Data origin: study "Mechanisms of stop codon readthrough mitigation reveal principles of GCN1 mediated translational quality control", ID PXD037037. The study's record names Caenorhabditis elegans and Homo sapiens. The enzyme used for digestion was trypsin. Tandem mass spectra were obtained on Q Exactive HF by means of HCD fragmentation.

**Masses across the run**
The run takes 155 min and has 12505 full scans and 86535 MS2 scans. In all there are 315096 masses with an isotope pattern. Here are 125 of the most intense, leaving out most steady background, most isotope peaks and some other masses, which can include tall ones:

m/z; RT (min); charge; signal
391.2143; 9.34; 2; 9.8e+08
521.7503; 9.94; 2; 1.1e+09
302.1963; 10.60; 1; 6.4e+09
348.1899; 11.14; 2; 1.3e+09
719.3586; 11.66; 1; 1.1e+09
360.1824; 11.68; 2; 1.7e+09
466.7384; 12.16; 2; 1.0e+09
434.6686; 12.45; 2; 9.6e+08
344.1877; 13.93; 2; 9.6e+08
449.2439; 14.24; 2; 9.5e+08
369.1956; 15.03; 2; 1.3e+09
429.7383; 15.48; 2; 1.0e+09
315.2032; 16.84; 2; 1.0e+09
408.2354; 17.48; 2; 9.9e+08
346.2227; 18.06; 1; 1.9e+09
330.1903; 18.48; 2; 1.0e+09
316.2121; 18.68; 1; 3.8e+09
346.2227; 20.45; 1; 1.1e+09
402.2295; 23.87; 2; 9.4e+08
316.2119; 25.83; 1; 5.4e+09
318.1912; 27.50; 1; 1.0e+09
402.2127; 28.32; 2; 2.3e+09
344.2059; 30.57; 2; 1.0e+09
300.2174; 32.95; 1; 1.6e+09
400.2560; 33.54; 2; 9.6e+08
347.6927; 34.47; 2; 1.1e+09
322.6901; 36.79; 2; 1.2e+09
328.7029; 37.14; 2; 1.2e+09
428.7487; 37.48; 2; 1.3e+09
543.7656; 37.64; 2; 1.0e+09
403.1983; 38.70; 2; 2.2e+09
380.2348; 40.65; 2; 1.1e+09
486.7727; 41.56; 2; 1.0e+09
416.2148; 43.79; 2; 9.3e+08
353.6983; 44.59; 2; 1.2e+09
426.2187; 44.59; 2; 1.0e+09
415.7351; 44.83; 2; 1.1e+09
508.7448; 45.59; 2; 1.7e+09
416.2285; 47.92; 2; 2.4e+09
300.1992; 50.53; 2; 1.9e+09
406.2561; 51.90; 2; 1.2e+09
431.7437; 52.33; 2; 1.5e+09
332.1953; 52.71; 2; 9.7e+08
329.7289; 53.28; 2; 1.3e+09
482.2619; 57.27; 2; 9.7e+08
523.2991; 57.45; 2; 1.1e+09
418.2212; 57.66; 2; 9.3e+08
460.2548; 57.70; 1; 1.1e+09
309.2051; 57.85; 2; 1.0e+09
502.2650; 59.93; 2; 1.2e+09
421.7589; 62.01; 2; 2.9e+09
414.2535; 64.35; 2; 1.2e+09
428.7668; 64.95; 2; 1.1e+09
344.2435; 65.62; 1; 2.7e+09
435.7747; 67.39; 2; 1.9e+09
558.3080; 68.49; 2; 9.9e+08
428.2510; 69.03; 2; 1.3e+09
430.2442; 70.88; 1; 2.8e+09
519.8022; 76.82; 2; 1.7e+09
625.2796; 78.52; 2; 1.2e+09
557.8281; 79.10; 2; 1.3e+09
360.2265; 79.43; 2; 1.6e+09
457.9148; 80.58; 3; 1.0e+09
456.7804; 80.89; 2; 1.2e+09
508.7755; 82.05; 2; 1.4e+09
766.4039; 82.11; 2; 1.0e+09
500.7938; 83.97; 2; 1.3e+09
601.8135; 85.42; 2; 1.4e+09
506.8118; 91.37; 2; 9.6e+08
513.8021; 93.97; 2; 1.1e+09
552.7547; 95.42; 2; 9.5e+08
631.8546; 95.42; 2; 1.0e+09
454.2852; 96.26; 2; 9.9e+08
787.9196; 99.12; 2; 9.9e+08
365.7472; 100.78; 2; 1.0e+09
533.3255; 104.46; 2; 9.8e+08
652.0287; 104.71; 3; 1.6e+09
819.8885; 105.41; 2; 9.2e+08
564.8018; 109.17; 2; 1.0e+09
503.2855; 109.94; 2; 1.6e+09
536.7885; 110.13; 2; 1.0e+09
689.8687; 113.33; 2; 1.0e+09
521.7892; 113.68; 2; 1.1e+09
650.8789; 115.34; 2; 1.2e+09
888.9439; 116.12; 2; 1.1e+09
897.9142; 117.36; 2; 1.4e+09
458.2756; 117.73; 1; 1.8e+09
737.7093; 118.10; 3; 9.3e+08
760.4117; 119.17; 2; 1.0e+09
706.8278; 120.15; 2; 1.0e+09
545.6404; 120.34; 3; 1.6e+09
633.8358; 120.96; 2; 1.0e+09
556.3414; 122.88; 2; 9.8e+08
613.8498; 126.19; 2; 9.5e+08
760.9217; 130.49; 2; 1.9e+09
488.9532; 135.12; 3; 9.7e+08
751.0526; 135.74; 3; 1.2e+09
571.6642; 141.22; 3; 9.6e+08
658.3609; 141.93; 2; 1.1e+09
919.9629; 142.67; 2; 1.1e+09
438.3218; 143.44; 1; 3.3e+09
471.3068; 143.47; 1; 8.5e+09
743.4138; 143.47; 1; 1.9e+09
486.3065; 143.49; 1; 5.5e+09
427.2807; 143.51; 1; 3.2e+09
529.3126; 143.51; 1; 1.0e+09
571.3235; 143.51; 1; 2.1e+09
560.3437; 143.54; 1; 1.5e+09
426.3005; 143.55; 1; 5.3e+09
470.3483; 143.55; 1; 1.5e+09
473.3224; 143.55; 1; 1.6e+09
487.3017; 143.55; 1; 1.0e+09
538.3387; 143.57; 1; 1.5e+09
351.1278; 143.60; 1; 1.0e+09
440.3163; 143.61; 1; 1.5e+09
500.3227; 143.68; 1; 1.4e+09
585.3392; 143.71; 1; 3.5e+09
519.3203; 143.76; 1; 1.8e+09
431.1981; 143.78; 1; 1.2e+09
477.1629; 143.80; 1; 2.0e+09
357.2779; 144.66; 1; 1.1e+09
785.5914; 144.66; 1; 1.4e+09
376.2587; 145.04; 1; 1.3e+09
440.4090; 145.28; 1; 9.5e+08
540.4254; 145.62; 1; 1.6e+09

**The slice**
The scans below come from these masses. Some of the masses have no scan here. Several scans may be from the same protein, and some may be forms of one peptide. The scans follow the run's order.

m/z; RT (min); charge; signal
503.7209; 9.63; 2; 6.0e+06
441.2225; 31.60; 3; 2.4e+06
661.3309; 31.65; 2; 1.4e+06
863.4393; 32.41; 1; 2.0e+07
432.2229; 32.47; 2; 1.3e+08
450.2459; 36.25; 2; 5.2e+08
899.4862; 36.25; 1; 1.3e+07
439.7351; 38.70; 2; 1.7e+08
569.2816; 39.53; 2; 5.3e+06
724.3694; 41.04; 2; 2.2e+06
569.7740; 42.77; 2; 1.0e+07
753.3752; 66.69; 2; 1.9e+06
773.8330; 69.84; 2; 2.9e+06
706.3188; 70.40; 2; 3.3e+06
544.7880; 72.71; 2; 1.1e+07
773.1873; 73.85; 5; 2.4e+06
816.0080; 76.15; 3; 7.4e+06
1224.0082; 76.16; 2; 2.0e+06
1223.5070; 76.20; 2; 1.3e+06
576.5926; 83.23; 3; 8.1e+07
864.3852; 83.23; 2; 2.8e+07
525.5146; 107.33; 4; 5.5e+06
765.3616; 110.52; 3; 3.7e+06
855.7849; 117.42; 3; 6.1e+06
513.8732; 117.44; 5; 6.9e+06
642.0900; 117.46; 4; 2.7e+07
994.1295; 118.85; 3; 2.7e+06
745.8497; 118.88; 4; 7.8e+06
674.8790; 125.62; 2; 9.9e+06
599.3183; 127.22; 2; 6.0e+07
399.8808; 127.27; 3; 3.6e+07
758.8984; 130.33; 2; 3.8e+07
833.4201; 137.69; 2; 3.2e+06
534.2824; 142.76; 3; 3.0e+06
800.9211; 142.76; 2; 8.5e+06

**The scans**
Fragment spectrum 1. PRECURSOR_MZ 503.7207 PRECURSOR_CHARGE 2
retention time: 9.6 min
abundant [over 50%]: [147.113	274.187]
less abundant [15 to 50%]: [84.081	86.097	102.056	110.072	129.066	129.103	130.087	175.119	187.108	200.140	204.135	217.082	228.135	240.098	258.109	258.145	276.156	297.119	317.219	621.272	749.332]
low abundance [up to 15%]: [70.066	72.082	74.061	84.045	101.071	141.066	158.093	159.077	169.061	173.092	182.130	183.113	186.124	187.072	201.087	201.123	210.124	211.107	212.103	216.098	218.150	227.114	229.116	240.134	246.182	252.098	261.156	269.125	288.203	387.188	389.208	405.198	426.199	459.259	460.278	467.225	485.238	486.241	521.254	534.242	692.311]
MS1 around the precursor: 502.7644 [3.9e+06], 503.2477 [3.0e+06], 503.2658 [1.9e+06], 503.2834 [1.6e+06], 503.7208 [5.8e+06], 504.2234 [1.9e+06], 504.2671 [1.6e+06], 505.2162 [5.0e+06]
Proposed sequence: EGAGASEEEK
Estimated confidence: firm
Protein: Protein disulfide-isomerase 2 (pdi-2, Q17770)
Peak assignments: 147.113: y1, 129.103: y1-H2O, 297.119: b4-H2O, 621.272: y5, 130.087: y1-NH3, 240.098: b3-H2O, 84.081: immonium K-NH3, 749.332: y7, 102.056: a1, 258.145: y2-H2O, 258.109: b3, 276.156: y2, 187.072: b2, 169.061: b2-H2O, 387.188: y3-H2O, 692.311: y6, 84.045: immonium E-H2O, 159.077: a2, 405.198: y3, 216.098: int(GAS), 534.242: y4

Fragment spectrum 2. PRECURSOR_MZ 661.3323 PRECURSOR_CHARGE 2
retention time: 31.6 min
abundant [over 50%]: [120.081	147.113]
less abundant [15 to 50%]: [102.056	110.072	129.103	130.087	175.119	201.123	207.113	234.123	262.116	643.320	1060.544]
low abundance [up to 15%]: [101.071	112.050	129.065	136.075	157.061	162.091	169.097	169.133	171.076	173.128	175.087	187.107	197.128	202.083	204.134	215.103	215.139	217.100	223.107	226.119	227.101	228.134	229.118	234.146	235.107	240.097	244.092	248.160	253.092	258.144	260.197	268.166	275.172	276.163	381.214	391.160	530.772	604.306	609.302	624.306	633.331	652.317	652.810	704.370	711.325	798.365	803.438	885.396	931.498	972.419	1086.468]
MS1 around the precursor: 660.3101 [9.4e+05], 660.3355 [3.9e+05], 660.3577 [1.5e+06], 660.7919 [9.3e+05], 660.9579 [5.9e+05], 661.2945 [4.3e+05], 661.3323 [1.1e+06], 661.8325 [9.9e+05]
Proposed sequence: NFEQVARDNTK
Estimated confidence: firm
Protein: Protein disulfide-isomerase 2 (pdi-2, Q17770)
Peak assignments: 120.081: immonium F, 147.113: y1, 129.103: y1-H2O, 234.123: a2, 130.087: y1-NH3, 102.056: immonium E, 1060.544: y9, 262.116: b2, 391.160: b3, 931.498: y8, 704.370: y6, 803.438: y7, 248.160: y2, 530.772: y9++, 101.071: immonium Q, 604.306: y10++, 228.134: int(QV), 652.810: p-NH3++, 633.331: y5, 652.317: p-H2O++
Apparently also in the isolation window: FSNSSSSNEFSK [z=2] - 234.146: y2, 235.107: b2, 381.214: y3, 711.325: y6, 798.365: y7, 885.396: y8, 972.419: y9, 1086.468: y10

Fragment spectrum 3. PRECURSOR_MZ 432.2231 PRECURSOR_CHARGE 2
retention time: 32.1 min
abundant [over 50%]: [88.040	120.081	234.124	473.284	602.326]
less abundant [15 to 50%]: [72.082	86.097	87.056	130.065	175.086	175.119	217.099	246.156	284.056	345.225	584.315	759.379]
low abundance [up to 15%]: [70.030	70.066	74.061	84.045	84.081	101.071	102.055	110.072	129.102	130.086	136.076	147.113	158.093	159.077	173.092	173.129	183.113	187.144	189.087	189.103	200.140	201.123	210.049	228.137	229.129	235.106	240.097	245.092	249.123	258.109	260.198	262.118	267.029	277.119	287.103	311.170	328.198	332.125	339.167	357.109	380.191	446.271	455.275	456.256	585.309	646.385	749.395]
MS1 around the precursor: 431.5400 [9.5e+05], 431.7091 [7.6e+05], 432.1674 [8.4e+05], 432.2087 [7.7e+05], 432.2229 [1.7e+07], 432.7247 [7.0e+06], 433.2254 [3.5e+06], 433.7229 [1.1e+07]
Relative to scan 2, this peptide measures about 458.22 Da lighter. Recurring here: that scan's b2. Moved by the same mass: scan 2's y6 to 246.156 (y2 here), y7 to 345.225 (y3 here), y8 to 473.284 (y4 here), y9 to 602.326 (y5 here).
Proposed sequence: NFEQVAR
Estimated confidence: firm
Protein: Protein disulfide-isomerase 2 (pdi-2, Q17770)
Peak assignments: 234.124: a2, 602.326: y5, 120.081: immonium F, 473.284: y4, 175.119: y1, 246.156: y2, 345.225: y3, 87.056: a1, 584.315: y5-H2O, 72.082: immonium V, 262.118: b2, 102.055: immonium E, 456.256: y4-NH3, 249.123: int(FE-CO), 245.092: b2-NH3, 84.045: immonium E-H2O, 258.109: int(EQ), 229.129: y2-NH3, 749.395: y6, 158.093: y1-NH3, 328.198: y3-NH3, 101.071: immonium Q, 277.119: int(FE), 240.097: int(EQ-H2O), 455.275: y4-H2O

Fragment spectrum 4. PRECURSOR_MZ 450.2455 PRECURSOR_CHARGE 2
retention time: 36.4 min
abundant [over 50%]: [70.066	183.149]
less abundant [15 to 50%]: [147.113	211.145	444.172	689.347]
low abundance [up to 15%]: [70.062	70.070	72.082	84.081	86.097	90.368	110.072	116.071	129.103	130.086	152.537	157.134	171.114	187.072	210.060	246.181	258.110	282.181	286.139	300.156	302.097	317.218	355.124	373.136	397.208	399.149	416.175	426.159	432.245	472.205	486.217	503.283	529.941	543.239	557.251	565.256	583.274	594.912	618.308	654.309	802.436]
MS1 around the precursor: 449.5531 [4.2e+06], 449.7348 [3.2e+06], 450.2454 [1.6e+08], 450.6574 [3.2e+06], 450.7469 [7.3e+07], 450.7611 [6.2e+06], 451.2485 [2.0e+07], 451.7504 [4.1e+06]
Proposed sequence: PLADADAVK
Estimated confidence: firm
Protein: Protein disulfide-isomerase 2 (pdi-2, Q17770)
Peak assignments: 70.066: immonium P, 183.149: a2, 689.347: y7, 147.113: y1, 211.145: b2, 373.136: int(ADAD), 130.086: y1-NH3, 802.436: y8, 129.103: y1-H2O, 503.283: y5, 317.218: y3, 246.181: y2, 86.097: immonium L/I, 72.082: immonium V, 258.110: int(ADA), 84.081: immonium K-NH3, 583.274: b6, 618.308: y6, 187.072: int(AD), 432.245: y4, 397.208: b4, 282.181: b3, 654.309: b7, 302.097: int(DAD), 300.156: int(LAD), 565.256: b6-H2O, 171.114: int(AV), 286.139: int(DAV)

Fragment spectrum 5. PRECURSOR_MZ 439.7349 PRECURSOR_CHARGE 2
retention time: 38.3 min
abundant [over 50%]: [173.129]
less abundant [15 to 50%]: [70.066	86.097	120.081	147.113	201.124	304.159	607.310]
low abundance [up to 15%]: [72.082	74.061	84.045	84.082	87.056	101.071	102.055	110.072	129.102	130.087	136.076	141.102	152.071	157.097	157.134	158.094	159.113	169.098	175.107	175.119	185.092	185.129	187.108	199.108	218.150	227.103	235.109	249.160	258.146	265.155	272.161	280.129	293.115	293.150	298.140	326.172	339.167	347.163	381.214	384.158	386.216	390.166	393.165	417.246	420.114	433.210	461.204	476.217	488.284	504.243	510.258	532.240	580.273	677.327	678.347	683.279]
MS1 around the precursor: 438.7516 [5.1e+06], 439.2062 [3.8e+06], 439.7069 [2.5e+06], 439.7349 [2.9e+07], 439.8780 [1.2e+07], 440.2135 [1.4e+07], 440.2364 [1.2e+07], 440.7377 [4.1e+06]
Proposed sequence: SLAPEYAK
Estimated confidence: firm
Protein: Protein disulfide-isomerase 2 (pdi-2, Q17770)
Peak assignments: 173.129: a2, 201.124: b2, 86.097: immonium L/I, 147.113: y1, 70.066: immonium P, 607.310: y5, 304.159: y5++, 129.102: y1-H2O, 227.103: int(PE), 381.214: y3, 130.087: y1-NH3, 678.347: y6, 136.076: immonium Y, 390.166: int(PEY), 84.082: immonium K-NH3, 218.150: y2, 298.140: int(APE), 461.204: int(APEY), 169.098: int(AP), 157.134: int(LA-CO), 510.258: y4, 141.102: int(AP-CO), 199.108: int(PE-CO), 272.161: b3, 280.129: int(APE-H2O), 185.129: int(LA), 84.045: immonium E-H2O, 235.109: int(YA), 293.115: int(EY), 102.055: immonium E

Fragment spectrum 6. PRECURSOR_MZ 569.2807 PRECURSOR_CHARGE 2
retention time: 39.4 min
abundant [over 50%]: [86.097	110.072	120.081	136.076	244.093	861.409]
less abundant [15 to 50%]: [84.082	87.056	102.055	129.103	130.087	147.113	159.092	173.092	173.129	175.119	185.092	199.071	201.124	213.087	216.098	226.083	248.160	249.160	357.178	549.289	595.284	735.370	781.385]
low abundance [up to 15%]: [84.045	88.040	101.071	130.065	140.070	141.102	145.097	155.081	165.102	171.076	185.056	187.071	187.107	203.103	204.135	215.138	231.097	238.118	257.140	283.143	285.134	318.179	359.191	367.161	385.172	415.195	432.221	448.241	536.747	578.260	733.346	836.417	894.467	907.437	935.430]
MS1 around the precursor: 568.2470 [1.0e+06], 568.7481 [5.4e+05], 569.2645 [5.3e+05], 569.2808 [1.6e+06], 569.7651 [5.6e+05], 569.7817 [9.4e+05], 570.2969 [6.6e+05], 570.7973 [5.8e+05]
Proposed sequence: NEISVYNNGK
Estimated confidence: firm
Protein: DNA topoisomerase 2 top-2 (top-2, Q23670)
Peak assignments: 136.076: immonium Y, 86.097: immonium L/I, 244.093: b2, 216.098: a2, 129.103: y1-H2O, 147.113: y1, 102.055: immonium E, 781.385: y7, 226.083: b2-H2O, 84.082: immonium K-NH3, 87.056: a1, 595.284: y5, 130.087: y1-NH3, 357.178: b3, 84.045: immonium E-H2O, 318.179: y3, 432.221: y4, 204.135: y2, 187.107: y2-NH3, 894.467: y8, 578.260: y5-NH3, 415.195: y4-NH3

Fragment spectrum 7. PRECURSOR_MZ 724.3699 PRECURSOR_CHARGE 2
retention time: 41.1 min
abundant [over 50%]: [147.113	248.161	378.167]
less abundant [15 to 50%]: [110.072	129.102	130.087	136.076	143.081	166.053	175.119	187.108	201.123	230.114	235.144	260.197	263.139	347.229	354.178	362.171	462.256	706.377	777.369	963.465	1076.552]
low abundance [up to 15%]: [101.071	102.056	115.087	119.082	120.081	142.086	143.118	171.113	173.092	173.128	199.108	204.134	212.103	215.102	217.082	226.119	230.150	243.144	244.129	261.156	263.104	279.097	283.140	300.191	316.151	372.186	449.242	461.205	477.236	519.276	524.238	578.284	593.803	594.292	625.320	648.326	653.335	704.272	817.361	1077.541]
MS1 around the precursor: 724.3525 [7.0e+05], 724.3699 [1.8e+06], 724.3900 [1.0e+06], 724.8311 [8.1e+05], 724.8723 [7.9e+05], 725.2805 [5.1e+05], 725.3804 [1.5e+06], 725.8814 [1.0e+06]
Proposed sequence: AATQLK[Carboxymethyl]EEGSDIK
Estimated confidence: fair
Protein: Protein disulfide-isomerase 2 (pdi-2, Q17770), if the peptide is right
Peak assignments: 147.113: y1, 129.102: y1-H2O, 462.256: y4, 260.197: y2, 963.465: y8, 130.087: y1-NH3, 1076.552: y9, 777.369: y7, 143.081: b2, 354.178: b4-H2O, 519.276: y5, 226.119: b3-H2O, 101.071: immonium Q, 316.151: y6-NH3++, 653.335: y11++, 244.129: b3, 648.326: y6, 115.087: a2, 594.292: y10-NH3++, 372.186: b4, 102.056: immonium E, 593.803: y10-H2O++

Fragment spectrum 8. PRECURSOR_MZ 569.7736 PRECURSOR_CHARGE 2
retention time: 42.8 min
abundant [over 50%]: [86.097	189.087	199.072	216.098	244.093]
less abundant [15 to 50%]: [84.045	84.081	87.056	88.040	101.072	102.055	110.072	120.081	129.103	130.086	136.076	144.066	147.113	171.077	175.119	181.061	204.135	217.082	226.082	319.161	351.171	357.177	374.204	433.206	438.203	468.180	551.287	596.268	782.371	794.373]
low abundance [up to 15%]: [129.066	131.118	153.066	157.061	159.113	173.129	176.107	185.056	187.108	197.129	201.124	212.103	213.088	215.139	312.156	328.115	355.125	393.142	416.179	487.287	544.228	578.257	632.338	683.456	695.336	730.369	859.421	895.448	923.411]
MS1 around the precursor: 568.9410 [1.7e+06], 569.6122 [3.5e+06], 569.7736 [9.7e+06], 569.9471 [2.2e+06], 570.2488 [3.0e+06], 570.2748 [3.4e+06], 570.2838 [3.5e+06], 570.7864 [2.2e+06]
Relative to scan 6, the neutral mass is about 0.99 Da heavier. Shared peaks include scan 6's b2, b3, y1 and y2. Moved by the same mass: scan 6's y3 to 319.161, y4 to 433.206, y5 to 596.268, y7 to 782.371, y8 to 895.448.
Proposed sequence: NEISVYNN[Deamidated]GK
Estimated confidence: firm
Protein: DNA topoisomerase 2 top-2 (top-2, Q23670)
Peak assignments: 244.093: b2, 86.097: immonium L/I, 216.098: a2, 102.055: immonium E, 147.113: y1, 129.103: y1-H2O, 319.161: y3, 782.371: y7, 204.135: y2, 226.082: b2-H2O, 596.268: y5, 136.076: immonium Y, 433.206: y4, 84.081: immonium K-NH3, 84.045: immonium E-H2O, 130.086: y1-NH3, 357.177: b3, 87.056: a1, 695.336: y6, 895.448: y8, 201.124: int(IS), 416.179: y4-NH3, 173.129: int(IS-CO), 187.108: y2-NH3, 393.142: int(YNN[Deamidated])

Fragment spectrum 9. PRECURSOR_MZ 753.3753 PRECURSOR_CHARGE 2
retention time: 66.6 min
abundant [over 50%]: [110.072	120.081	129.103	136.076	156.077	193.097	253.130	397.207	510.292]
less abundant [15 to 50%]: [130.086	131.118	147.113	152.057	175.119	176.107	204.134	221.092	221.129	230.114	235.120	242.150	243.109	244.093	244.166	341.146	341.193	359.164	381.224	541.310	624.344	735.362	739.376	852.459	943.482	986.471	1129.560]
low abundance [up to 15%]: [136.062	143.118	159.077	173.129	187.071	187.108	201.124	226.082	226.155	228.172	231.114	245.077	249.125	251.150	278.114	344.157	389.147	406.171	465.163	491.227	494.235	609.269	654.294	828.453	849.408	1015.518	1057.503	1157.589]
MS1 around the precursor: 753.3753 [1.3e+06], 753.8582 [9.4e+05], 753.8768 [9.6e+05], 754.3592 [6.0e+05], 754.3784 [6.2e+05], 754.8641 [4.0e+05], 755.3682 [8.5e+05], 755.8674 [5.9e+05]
Proposed sequence: FTQNYLDGSVKPH
Estimated confidence: firm
Protein: Protein disulfide-isomerase 2 (pdi-2, Q17770)
Peak assignments: 253.130: y2, 110.072: immonium H, 120.081: immonium F, 136.076: immonium Y, 156.077: y1, 235.120: y2-H2O, 221.129: a2, 624.344: y6, 852.459: y8, 739.376: y7, 359.164: b3-H2O, 381.224: y3, 1129.560: y10, 231.114: b2-H2O, 491.227: b4, 1015.518: y9, 249.125: b2, 344.157: int(TQN), 406.171: int(QNY), 654.294: b5

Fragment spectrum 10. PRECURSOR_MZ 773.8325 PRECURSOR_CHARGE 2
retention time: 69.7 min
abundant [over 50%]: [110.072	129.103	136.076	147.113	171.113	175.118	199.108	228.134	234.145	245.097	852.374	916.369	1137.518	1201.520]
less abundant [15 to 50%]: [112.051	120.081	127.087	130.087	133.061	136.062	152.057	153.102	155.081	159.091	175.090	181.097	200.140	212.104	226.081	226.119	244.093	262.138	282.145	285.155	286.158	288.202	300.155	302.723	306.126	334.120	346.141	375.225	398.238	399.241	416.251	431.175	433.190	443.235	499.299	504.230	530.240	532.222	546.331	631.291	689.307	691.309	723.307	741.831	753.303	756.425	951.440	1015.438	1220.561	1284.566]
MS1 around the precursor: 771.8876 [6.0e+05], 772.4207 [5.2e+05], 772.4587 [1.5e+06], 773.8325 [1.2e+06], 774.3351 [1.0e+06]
Proposed sequence: TPM[Oxidation]WVYNM[Oxidation]EESK
Estimated confidence: firm
Protein: DNA topoisomerase 2 top-2 (top-2, Q23670)
Peak assignments: 171.113: a2, 916.369: y7, 129.103: y1-H2O, 147.113: y1, 1137.518: y9-CH4SO, 852.374: y7-CH4SO, 234.145: y2, 1201.520: y9, 136.076: immonium Y, 199.108: b2, 951.440: y8-CH4SO, 1015.438: y8, 691.309: y11-CH4SO++, 431.175: int(PM[Oxidation]W), 130.087: y1-NH3, 181.097: b2-H2O, 433.190: int(M[Oxidation]WV), 346.141: b3, 723.307: y11++, 282.145: b3-CH4SO, 504.230: a4, 753.303: y6, 159.091: immonium W, 631.291: b5, 532.222: b4, 689.307: y6-CH4SO, 741.831: p-CH4SO++, 530.240: int(PM[Oxidation]WV)

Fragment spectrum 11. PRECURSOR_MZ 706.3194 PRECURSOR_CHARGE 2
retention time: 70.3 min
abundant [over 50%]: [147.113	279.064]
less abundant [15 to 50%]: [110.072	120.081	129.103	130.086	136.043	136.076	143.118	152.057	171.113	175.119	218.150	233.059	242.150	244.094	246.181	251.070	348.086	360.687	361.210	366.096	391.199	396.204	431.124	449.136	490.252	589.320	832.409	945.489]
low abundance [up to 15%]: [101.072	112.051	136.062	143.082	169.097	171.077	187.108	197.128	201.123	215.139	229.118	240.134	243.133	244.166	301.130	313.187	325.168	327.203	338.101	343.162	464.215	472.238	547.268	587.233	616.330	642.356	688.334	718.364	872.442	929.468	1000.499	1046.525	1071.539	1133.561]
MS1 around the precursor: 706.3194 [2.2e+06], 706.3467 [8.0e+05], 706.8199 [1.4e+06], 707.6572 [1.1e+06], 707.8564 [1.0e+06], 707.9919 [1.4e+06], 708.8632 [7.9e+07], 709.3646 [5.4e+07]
Proposed sequence: M[Dioxidation]DSTLNEVEDVK
Estimated confidence: good
Protein: Protein disulfide-isomerase 2 (pdi-2, Q17770)
Peak assignments: 279.064: b2, 147.113: y1, 251.070: a2, 129.103: y1-H2O, 832.409: y7, 246.181: y2, 348.086: b3-H2O, 945.489: y8, 449.136: b4-H2O, 490.252: y4, 130.086: y1-NH3, 589.320: y5, 244.094: int(NE), 361.210: y3, 366.096: b3, 136.043: a1, 1046.525: y9, 343.162: int(NEV), 718.364: y6, 1133.561: y10, 201.123: int(EV-CO), 197.128: int(TL-H2O), 215.139: int(TL), 472.238: y4-H2O, 229.118: int(EV), 338.101: a3

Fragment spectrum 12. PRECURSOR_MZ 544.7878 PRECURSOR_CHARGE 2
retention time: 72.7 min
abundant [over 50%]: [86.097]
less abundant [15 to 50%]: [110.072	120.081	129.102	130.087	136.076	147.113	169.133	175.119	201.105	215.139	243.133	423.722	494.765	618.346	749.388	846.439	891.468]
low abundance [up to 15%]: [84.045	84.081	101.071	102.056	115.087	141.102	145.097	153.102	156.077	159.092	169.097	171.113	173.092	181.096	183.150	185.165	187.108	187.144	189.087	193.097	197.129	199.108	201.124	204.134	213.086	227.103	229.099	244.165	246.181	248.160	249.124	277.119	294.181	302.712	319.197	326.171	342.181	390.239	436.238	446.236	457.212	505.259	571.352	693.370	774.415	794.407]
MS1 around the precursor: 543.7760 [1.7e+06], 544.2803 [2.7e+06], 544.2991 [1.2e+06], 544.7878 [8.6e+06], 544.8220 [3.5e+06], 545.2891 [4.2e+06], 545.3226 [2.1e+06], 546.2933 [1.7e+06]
Proposed sequence: IEPMLDAATK
Estimated confidence: firm
Protein: DNA topoisomerase 2 top-2 (top-2, Q23670)
Peak assignments: 86.097: immonium L/I, 215.139: a2, 129.102: y1-H2O, 147.113: y1, 423.722: y8++, 846.439: y8, 618.346: y6, 749.388: y7, 130.087: y1-NH3, 243.133: b2, 84.081: immonium K-NH3, 505.259: y5, 390.239: y4, 102.056: immonium E, 457.212: int(PMLD), 248.160: y2, 84.045: immonium E-H2O, 319.197: y3

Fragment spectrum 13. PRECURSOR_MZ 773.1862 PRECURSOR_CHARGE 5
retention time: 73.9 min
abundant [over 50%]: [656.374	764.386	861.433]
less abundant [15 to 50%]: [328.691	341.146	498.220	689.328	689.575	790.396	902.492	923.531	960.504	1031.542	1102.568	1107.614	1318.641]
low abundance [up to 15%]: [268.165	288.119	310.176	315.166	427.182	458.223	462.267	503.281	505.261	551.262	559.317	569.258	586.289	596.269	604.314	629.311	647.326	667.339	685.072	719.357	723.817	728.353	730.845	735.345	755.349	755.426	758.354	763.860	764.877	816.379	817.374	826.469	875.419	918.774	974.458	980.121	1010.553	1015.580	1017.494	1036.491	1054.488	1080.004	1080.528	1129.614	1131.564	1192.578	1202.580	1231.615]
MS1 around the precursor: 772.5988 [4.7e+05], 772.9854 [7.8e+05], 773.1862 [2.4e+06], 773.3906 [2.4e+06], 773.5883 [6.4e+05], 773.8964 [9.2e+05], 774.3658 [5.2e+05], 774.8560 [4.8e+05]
Proposed sequence: HVTATHPDELTTASHPQPTHPSAPQDPSPAVPSTPVR via the M+1 peak
Estimated confidence: good
Protein: Ras-related protein Rab-33 (rab-33, Q20365)
Peak assignments: 656.374: y6, 923.531: y9, 1107.614: y11, 341.146: int(PQD), 328.691: y6++, 918.774: b26+++, 462.267: y9++, 268.165: int(PAV), 596.269: int(PSAPQD), 826.469: y8, 315.166: b6-H2O++, 559.317: y5, 647.326: b6, 629.311: b6-H2O, 667.339: y13-NH3++, 1080.004: b20++, 980.121: b28+++, 1202.580: b11, 551.262: b10++, 1010.553: y10

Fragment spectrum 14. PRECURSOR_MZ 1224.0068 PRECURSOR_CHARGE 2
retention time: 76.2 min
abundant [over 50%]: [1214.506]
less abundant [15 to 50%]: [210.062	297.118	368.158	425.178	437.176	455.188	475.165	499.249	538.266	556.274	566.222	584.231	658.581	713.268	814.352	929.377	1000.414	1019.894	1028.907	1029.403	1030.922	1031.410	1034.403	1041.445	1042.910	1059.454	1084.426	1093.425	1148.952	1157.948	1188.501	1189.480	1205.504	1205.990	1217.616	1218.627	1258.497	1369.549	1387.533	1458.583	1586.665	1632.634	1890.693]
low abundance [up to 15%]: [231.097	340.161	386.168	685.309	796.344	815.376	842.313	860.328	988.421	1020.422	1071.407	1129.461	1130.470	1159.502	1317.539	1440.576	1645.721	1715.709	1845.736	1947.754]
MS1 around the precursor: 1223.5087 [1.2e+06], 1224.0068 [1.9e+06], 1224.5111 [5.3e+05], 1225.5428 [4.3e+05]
Proposed sequence: EGAGASEEEKAEEEADEEGHTEL via the M+1 peak
Estimated confidence: firm
Protein: Protein disulfide-isomerase 2 (pdi-2, Q17770)
Peak assignments: 1214.506: p-H2O++, 1458.583: y13, 368.158: b5-H2O, 556.274: y5, 1000.414: y9, 1387.533: y12, 1059.454: b11, 499.249: y4, 1157.948: b22++, 1042.910: b20++, 1041.445: b11-H2O, 297.118: b4-H2O, 1258.497: y11, 1093.425: b21++, 929.377: y8, 1188.501: b12, 1632.634: b16, 1148.952: b22-H2O++, 425.178: int(EGHT), 1586.665: y14, 1084.426: b21-H2O++, 713.268: b8-H2O, 1034.403: b20-NH3++, 584.231: b7-H2O, 1030.922: y18++, 455.188: b6-H2O, 538.266: y5-H2O, 814.352: y7, 475.165: int(SEEE), 1369.549: y12-H2O, 685.309: y6, 1947.754: b19, 860.328: b9, 988.421: b10, 1715.709: y15, 386.168: b5, 842.313: b9-H2O, 1317.539: b13, 231.097: int(TE), 1130.470: y21++, 1440.576: y13-H2O, 1129.461: y10, 796.344: y7-H2O

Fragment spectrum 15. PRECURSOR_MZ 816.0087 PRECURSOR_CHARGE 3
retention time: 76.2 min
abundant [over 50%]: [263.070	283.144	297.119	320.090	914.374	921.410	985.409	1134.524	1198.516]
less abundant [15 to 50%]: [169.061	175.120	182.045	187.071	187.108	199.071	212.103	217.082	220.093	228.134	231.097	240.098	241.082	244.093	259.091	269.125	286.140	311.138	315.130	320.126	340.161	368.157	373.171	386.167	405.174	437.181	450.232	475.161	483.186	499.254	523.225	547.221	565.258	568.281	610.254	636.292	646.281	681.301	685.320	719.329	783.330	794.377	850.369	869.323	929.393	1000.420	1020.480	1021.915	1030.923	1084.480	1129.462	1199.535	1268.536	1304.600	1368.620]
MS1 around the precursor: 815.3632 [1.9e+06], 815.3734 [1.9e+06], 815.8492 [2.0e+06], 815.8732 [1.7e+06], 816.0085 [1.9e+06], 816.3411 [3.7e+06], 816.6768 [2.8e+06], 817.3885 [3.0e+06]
Proposed sequence: EGAGASEEEKAEEEADEEGHTEL
Estimated confidence: good
Protein: Protein disulfide-isomerase 2 (pdi-2, Q17770)
Peak assignments: 297.119: b4-H2O, 914.374: y16-NH3++, 368.157: b5-H2O, 187.071: b2, 315.130: b4, 240.098: b3-H2O, 1000.420: y9, 169.061: b2-H2O, 1129.462: y10, 929.393: y8, 499.254: y4, 685.320: y6, 1030.923: y18++, 1021.915: y18-H2O++, 386.167: b5

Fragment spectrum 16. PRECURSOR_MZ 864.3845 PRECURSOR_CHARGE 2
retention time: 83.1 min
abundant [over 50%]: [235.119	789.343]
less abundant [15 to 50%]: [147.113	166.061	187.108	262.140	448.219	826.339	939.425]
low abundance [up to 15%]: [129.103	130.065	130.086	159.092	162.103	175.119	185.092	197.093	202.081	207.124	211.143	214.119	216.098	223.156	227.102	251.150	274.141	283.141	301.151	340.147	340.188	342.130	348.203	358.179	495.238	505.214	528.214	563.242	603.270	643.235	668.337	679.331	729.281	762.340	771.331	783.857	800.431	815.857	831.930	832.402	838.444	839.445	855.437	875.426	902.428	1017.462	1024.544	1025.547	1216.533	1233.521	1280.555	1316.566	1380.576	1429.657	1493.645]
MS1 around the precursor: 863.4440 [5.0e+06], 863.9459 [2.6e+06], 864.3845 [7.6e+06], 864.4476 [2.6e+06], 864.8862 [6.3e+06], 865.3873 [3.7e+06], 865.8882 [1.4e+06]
Proposed sequence: PHLM[Oxidation]SEDIPEDWDK
Estimated confidence: firm
Protein: Protein disulfide-isomerase 2 (pdi-2, Q17770)
Peak assignments: 235.119: b2, 789.343: y6, 448.219: y3, 262.140: y2, 147.113: y1, 939.425: b8, 826.339: b7, 563.242: y4, 342.130: int(PED), 207.124: a2, 643.235: int(PEDWD), 159.092: immonium W, 902.428: y7, 348.203: b3, 340.188: int(IPE), 1316.566: y11-CH4SO, 815.857: y13++, 129.103: y1-H2O, 1429.657: y12-CH4SO, 251.150: int(HL), 875.426: b8-CH4SO, 762.340: b7-CH4SO, 1233.521: y10, 1493.645: y12, 130.086: y1-NH3, 783.857: y13-CH4SO++, 223.156: int(HL-CO), 1380.576: y11, 495.238: b4, 227.102: int(PE), 771.331: y6-H2O, 1280.555: b11, 1017.462: y8, 211.143: int(IP)

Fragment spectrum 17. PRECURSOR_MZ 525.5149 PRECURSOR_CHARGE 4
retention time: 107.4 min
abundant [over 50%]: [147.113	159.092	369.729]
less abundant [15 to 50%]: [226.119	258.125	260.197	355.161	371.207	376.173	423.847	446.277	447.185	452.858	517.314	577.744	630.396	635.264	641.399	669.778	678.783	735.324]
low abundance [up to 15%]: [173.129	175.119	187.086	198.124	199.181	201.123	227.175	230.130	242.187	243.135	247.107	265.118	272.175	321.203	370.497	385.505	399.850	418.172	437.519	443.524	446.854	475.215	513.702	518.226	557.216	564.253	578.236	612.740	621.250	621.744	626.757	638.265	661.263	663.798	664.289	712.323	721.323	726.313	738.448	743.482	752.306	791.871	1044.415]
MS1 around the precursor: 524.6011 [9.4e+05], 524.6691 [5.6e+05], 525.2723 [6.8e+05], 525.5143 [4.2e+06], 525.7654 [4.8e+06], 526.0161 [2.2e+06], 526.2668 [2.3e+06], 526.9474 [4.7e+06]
Proposed sequence: PQEYNGGRDHDSIIAWLK
Estimated confidence: firm
Protein: Protein disulfide-isomerase 2 (pdi-2, Q17770)
Peak assignments: 159.092: immonium W, 147.113: y1, 226.119: b2, 423.847: b11+++, 260.197: y2, 517.314: y4, 678.783: b12++, 630.396: y5, 452.858: b12+++, 258.125: int(AW), 635.264: b11++, 446.277: y3, 371.207: int(IAW), 669.778: b12-H2O++, 355.161: b3, 735.324: b13++, 173.129: int(SI-CO), 201.123: int(SI), 726.313: b13-H2O++, 198.124: a2, 199.181: int(II-CO), 227.175: int(II), 385.505: b10+++, 626.757: b11-NH3++, 743.482: y6, 518.226: b4, 242.187: y2-H2O, 791.871: b14++, 230.130: int(AW-CO)

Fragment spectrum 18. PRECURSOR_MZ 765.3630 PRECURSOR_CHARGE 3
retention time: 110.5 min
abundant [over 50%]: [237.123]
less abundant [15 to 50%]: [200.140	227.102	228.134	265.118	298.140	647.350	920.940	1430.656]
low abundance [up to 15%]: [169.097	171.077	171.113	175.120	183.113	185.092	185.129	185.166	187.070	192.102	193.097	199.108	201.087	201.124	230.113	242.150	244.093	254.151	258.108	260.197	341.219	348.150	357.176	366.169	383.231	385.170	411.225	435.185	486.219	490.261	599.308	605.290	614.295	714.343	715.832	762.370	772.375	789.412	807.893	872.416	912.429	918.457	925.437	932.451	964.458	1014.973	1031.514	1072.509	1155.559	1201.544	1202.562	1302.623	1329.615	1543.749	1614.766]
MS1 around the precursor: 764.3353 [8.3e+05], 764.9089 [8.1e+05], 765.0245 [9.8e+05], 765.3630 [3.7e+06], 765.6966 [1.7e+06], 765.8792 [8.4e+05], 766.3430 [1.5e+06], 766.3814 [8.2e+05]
Proposed sequence: TYTSPEAITQEFYDSRQEK via the M+1 peak
Estimated confidence: firm
Protein: DNA topoisomerase 2 top-2 (top-2, Q23670) (or a close relative)
Peak assignments: 237.123: a2, 298.140: int(PEA), 265.118: b2, 1430.656: y11, 920.940: y15++, 647.350: y5, 227.102: int(PE), 1072.509: y8, 1201.544: y9, 925.437: y7, 199.108: int(PE-CO), 1329.615: y10, 411.225: int(PEAI), 964.458: b9, 258.108: int(QE), 807.893: y13++, 1014.973: y17++, 185.129: int(AI), 348.150: b3-H2O, 385.170: int(SPEA), 715.832: y11++, 1543.749: y12, 762.370: y6, 872.416: y14++, 185.092: int(SP), 366.169: b3, 772.375: y12++, 435.185: b4-H2O, 1614.766: y13, 230.113: int(TQ), 201.087: int(EA), 912.429: y15-NH3++

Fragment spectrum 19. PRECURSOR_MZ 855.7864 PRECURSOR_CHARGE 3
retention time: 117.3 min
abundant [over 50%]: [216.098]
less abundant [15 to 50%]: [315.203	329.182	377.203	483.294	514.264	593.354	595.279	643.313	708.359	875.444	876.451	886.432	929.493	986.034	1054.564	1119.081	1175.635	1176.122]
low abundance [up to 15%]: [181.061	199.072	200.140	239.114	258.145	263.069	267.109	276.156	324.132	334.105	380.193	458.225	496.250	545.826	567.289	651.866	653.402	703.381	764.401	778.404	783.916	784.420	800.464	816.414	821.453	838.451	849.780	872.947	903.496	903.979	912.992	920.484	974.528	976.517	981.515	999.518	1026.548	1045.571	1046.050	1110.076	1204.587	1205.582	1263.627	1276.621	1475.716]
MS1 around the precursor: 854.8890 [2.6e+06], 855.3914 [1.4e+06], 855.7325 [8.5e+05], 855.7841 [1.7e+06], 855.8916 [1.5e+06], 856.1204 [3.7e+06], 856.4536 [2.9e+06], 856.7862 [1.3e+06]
Proposed sequence: SQLEHILLRPDTYIGSVEHTEK
Estimated confidence: firm
Protein: DNA topoisomerase 2 top-2 (top-2, Q23670)
Peak assignments: 216.098: b2, 929.493: y16++, 1054.564: y18++, 986.034: y17++, 514.264: y4, 377.203: y3, 595.279: b5, 329.182: b3, 1119.081: y19++, 886.432: y8, 1175.635: y20++, 643.313: y5, 708.359: b6, 651.866: b11++, 1026.548: b18++, 1263.627: y11, 821.453: b7, 567.289: a5, 872.947: y15++, 849.780: p-H2O+++, 816.414: y14++, 784.420: b13++ iso1, 267.109: int(EH), 1046.050: y18-NH3++, 380.193: int(LEH), 258.145: y2-H2O, 199.072: b2-NH3, 545.826: b9++, 496.250: y4-H2O, 1045.571: y18-H2O++, 239.114: int(HT), 783.916: b13++, 903.979: b16-NH3++, 1475.716: y13, 1110.076: y19-H2O++, 276.156: y2, 458.225: b4, 999.518: y9, 981.515: y9-H2O, 920.484: y16-H2O++, 903.496: b16-H2O++

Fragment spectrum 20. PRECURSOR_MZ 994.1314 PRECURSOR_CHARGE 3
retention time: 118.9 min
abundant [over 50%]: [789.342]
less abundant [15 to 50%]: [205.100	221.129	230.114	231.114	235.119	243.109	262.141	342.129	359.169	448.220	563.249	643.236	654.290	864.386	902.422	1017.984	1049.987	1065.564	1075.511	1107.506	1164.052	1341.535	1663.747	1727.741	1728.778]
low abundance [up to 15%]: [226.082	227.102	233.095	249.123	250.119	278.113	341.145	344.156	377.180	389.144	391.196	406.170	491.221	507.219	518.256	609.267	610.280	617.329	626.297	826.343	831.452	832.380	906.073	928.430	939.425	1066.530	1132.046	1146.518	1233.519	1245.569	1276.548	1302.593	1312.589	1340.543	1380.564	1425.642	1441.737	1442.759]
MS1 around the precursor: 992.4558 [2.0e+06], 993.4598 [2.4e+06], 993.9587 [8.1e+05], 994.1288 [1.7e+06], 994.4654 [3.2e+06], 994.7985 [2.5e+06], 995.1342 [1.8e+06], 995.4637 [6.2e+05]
Against scan 16, the neutral mass is about 1252.62 Da heavier. Recurring here: scan 16's y2, y3, y4, y6, y7, y10 and y11.
Proposed sequence: FTQNYLDGSVKPHLM[Oxidation]SEDIPEDWDK
Estimated confidence: firm
Protein: Protein disulfide-isomerase 2 (pdi-2, Q17770)
Peak assignments: 789.342: y6, 448.220: y3, 902.422: y7, 262.141: y2, 243.109: int(QN), 1107.506: y19++, 643.236: int(PEDWD), 1727.741: y14, 342.129: int(PED), 654.290: b5, 221.129: a2, 563.249: y4, 1049.987: y18++, 359.169: b3-H2O, 231.114: b2-H2O, 1164.052: y20++, 230.114: int(TQ), 864.386: y14++, 1075.511: y19-CH4SO++, 235.119: int(PH), 249.123: b2, 491.221: b4, 928.430: y15++, 250.119: int(NY-CO), 939.425: b8, 1245.569: y21++, 1233.519: y10, 227.102: int(PE), 344.156: int(TQN), 278.113: int(NY), 377.180: b3, 626.297: a5, 1132.046: y20-CH4SO++, 406.170: int(QNY), 507.219: int(TQNY), 391.196: int(NYL), 1380.564: y11, 832.380: y14-CH4SO++, 1302.593: y22++

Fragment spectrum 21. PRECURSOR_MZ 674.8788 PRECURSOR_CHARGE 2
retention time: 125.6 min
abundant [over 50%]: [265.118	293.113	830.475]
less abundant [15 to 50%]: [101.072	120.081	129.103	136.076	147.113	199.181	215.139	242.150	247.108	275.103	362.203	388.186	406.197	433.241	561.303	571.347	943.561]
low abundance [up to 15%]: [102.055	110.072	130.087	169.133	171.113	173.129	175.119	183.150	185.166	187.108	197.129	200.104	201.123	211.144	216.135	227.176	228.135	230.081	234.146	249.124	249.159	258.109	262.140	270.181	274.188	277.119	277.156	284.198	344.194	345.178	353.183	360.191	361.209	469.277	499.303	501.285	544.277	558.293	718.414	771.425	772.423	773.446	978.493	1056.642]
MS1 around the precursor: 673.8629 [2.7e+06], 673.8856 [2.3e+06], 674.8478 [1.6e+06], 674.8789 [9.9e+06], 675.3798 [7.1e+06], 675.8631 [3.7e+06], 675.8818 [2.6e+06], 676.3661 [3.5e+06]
Proposed sequence: EYLLGVLQAQSK
Estimated confidence: firm
Protein: DNA topoisomerase 2 top-2 (top-2, Q23670) (or a close relative)
Peak assignments: 293.113: b2, 265.118: a2, 830.475: y8, 136.076: immonium Y, 433.241: y4, 943.561: y9, 406.197: b3, 129.103: y1-H2O, 388.186: b3-H2O, 275.103: b2-H2O, 561.303: y5, 199.181: int(LL-CO), 242.150: int(LQ), 147.113: y1, 101.072: immonium Q, 362.203: y3, 234.146: y2, 544.277: y5-NH3, 130.087: y1-NH3, 227.176: int(LL), 773.446: y7, 344.194: y3-H2O, 249.159: int(YL-CO), 270.181: int(LGV), 102.055: a1, 345.178: y3-NH3, 558.293: b5-H2O, 1056.642: y10, 284.198: int(LLG), 200.104: int(QA), 216.135: y2-H2O, 171.113: int(LG), 277.156: int(YL)

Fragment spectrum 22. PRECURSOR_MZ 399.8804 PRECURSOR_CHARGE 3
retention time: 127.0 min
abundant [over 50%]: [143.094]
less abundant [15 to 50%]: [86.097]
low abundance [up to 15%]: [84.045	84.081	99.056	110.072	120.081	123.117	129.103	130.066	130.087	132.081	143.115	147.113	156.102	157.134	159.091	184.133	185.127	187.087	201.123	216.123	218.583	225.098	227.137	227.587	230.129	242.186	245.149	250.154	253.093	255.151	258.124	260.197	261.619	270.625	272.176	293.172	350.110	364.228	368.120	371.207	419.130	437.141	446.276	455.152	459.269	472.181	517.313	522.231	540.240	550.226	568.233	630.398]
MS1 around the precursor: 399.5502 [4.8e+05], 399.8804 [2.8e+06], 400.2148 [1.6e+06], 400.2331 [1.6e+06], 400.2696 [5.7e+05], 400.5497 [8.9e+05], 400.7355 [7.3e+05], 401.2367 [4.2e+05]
Relative to scan 17, the neutral mass is about 901.41 Da lighter. Shared peaks include that scan's y1, y2, y3, y4 and y5.
Proposed sequence: DHDSIIAWLK
Estimated confidence: firm
Protein: Protein disulfide-isomerase 2 (pdi-2, Q17770)
Peak assignments: 86.097: immonium L/I, 253.093: b2, 455.152: b4, 260.197: y2, 437.141: b4-H2O, 368.120: b3, 517.313: y4, 147.113: y1, 159.091: immonium W, 129.103: y1-H2O, 550.226: b5-H2O, 446.276: y3, 84.081: immonium K-NH3, 371.207: int(IAW), 110.072: immonium H, 130.087: y1-NH3, 568.233: b5, 630.398: y5, 350.110: b3-H2O, 540.240: a5, 225.098: a2, 242.186: y2-H2O

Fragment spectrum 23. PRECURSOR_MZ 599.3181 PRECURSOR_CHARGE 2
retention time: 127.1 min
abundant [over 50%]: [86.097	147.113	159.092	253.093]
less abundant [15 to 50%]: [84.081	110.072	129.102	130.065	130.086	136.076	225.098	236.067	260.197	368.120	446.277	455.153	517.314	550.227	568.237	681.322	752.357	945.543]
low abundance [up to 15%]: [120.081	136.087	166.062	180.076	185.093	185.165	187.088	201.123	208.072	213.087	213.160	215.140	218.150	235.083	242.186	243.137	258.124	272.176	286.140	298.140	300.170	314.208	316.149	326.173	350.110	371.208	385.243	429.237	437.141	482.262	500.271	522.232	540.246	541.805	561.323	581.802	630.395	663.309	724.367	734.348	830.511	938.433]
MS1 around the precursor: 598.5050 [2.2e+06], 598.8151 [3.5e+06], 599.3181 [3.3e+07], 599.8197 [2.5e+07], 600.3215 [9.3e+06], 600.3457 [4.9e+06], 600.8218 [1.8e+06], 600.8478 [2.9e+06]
Same neutral mass as scan 22, in a different charge state and at about the same time. The peaks in common include scan 22's b3, b4, b5, y1, y2, y3, y4 and y5.
Proposed sequence: DHDSIIAWLK
Estimated confidence: firm
Protein: Protein disulfide-isomerase 2 (pdi-2, Q17770)
Peak assignments: 253.093: b2, 159.092: immonium W, 86.097: immonium L/I, 147.113: y1, 260.197: y2, 129.102: y1-H2O, 130.086: y1-NH3, 225.098: a2, 752.357: b7, 368.120: b3, 455.153: b4, 446.277: y3, 550.227: b5-H2O, 110.072: immonium H, 945.543: y8, 84.081: immonium K-NH3, 568.237: b5, 681.322: b6, 517.314: y4, 437.141: b4-H2O, 350.110: b3-H2O, 235.083: b2-H2O, 258.124: int(AW), 540.246: a5, 541.805: y9++, 316.149: int(DSI), 630.395: y5, 429.237: int(DSII), 201.123: int(SI), 830.511: y7, 734.348: b7-H2O, 938.433: b8, 385.243: int(SIIA), 272.176: int(WL-CO), 371.208: int(IAW), 298.140: int(DSI-H2O), 242.186: y2-H2O, 724.367: a7, 300.170: int(WL), 663.309: b6-H2O, 314.208: int(SII)

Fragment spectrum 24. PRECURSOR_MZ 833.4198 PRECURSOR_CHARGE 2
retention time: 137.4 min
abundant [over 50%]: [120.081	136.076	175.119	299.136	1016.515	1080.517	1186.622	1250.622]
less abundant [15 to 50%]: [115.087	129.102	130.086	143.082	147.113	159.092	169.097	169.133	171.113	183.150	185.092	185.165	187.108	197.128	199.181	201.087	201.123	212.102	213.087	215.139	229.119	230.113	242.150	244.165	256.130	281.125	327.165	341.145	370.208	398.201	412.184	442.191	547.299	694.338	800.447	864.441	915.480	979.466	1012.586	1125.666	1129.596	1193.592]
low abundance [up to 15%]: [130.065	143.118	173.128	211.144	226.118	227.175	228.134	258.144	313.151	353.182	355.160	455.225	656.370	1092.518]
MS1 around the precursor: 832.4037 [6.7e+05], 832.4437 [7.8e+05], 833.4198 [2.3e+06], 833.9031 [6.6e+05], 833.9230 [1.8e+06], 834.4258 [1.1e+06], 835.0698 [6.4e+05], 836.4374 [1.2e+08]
Proposed sequence: AASSVGITDAVM[Oxidation]SWVR
Estimated confidence: firm
Protein: DNA topoisomerase 2 top-2 (top-2, Q23670)
Peak assignments: 1186.622: y11-CH4SO, 1250.622: y11, 1080.517: y9, 1016.515: y9-CH4SO, 175.119: y1, 299.136: b4-H2O, 143.082: b2, 800.447: y7-CH4SO, 230.113: b3, 979.466: y8, 864.441: y7, 159.092: immonium W, 212.102: b3-H2O, 1193.592: y10, 115.087: a2, 398.201: b5-H2O, 694.338: y5, 1129.596: y10-CH4SO, 547.299: y4, 455.225: b6-H2O

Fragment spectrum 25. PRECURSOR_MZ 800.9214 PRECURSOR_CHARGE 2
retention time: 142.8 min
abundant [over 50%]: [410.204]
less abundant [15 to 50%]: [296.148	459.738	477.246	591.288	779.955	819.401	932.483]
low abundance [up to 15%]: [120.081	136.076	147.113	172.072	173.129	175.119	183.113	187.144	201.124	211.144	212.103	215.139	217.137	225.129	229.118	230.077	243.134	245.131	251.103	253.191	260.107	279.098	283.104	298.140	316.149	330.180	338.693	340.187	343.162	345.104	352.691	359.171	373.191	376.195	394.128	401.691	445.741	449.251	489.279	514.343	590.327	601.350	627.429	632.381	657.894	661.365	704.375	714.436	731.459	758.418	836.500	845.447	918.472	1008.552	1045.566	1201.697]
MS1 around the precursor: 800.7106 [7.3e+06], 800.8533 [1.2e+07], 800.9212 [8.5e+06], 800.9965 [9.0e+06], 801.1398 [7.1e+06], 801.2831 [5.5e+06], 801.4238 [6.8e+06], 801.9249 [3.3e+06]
Proposed sequence: LSDYDYLVGMALIK
Estimated confidence: good
Protein: DNA topoisomerase 2 top-2 (top-2, Q23670)
Peak assignments: 632.381: y6, 136.076: immonium Y, 201.124: b2, 298.140: b3-H2O, 316.149: b3, 173.129: a2, 147.113: y1, 183.113: b2-H2O

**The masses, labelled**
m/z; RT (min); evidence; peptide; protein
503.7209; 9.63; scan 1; EGAGASEEEK; pdi-2
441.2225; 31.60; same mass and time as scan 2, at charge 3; NFEQVARDNTK; pdi-2
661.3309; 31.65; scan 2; NFEQVARDNTK; pdi-2
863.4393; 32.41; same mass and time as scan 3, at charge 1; NFEQVAR; pdi-2
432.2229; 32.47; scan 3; NFEQVAR; pdi-2
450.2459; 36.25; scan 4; PLADADAVK; pdi-2
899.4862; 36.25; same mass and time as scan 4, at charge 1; PLADADAVK; pdi-2
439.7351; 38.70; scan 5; SLAPEYAK; pdi-2
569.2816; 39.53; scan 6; NEISVYNNGK; top-2
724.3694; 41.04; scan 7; AATQLK[Carboxymethyl]EEGSDIK (uncertain); pdi-2, if the peptide is right
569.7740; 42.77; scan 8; NEISVYNN[Deamidated]GK; top-2
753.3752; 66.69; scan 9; FTQNYLDGSVKPH; pdi-2
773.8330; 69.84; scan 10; TPM[Oxidation]WVYNM[Oxidation]EESK; top-2
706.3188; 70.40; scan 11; M[Dioxidation]DSTLNEVEDVK; pdi-2
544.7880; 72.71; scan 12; IEPMLDAATK; top-2
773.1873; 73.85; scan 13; HVTATHPDELTTASHPQPTHPSAPQDPSPAVPSTPVR via the M+1 peak; rab-33
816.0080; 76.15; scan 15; EGAGASEEEKAEEEADEEGHTEL; pdi-2
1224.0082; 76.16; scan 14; EGAGASEEEKAEEEADEEGHTEL via the M+1 peak; pdi-2
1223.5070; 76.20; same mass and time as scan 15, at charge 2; EGAGASEEEKAEEEADEEGHTEL; pdi-2
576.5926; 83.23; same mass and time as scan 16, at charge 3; PHLM[Oxidation]SEDIPEDWDK; pdi-2
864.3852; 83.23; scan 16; PHLM[Oxidation]SEDIPEDWDK; pdi-2
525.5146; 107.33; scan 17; PQEYNGGRDHDSIIAWLK; pdi-2
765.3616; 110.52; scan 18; TYTSPEAITQEFYDSRQEK via the M+1 peak; top-2 (or a close relative)
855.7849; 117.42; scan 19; SQLEHILLRPDTYIGSVEHTEK; top-2
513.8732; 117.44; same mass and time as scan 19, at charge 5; SQLEHILLRPDTYIGSVEHTEK; top-2
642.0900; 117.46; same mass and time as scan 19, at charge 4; SQLEHILLRPDTYIGSVEHTEK; top-2
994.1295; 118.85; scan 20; FTQNYLDGSVKPHLM[Oxidation]SEDIPEDWDK; pdi-2
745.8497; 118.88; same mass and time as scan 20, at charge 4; FTQNYLDGSVKPHLM[Oxidation]SEDIPEDWDK; pdi-2
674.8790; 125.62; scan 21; EYLLGVLQAQSK; top-2 (or a close relative)
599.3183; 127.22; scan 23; DHDSIIAWLK; pdi-2
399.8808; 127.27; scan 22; DHDSIIAWLK; pdi-2
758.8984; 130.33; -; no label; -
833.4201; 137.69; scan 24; AASSVGITDAVM[Oxidation]SWVR; top-2
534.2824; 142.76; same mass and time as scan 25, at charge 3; LSDYDYLVGMALIK; top-2
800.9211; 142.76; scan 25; LSDYDYLVGMALIK; top-2

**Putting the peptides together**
- Scans 1, 2, 3, 4, 5, 9, 11, 14, 15, 16, 17, 20, 22 and 23: 12 peptides of Protein disulfide-isomerase 2 (pdi-2, Q17770). These scans cover residues 57-64, 109-126, 135-143, 338-362, 372-382, 421-432 and 471-493 of its 493 residues. Scan 7 may belong here too.
- Scans 6, 8, 10, 12, 18, 19, 21, 24 and 25: 8 peptides of DNA topoisomerase 2 top-2 (top-2, Q23670). These scans cover residues 71-104, 149-158, 436-451, 1047-1065, 1071-1082, 1170-1183 and 1275-1284 of its 1520 residues. 2 of the peptides could also come from a close relative.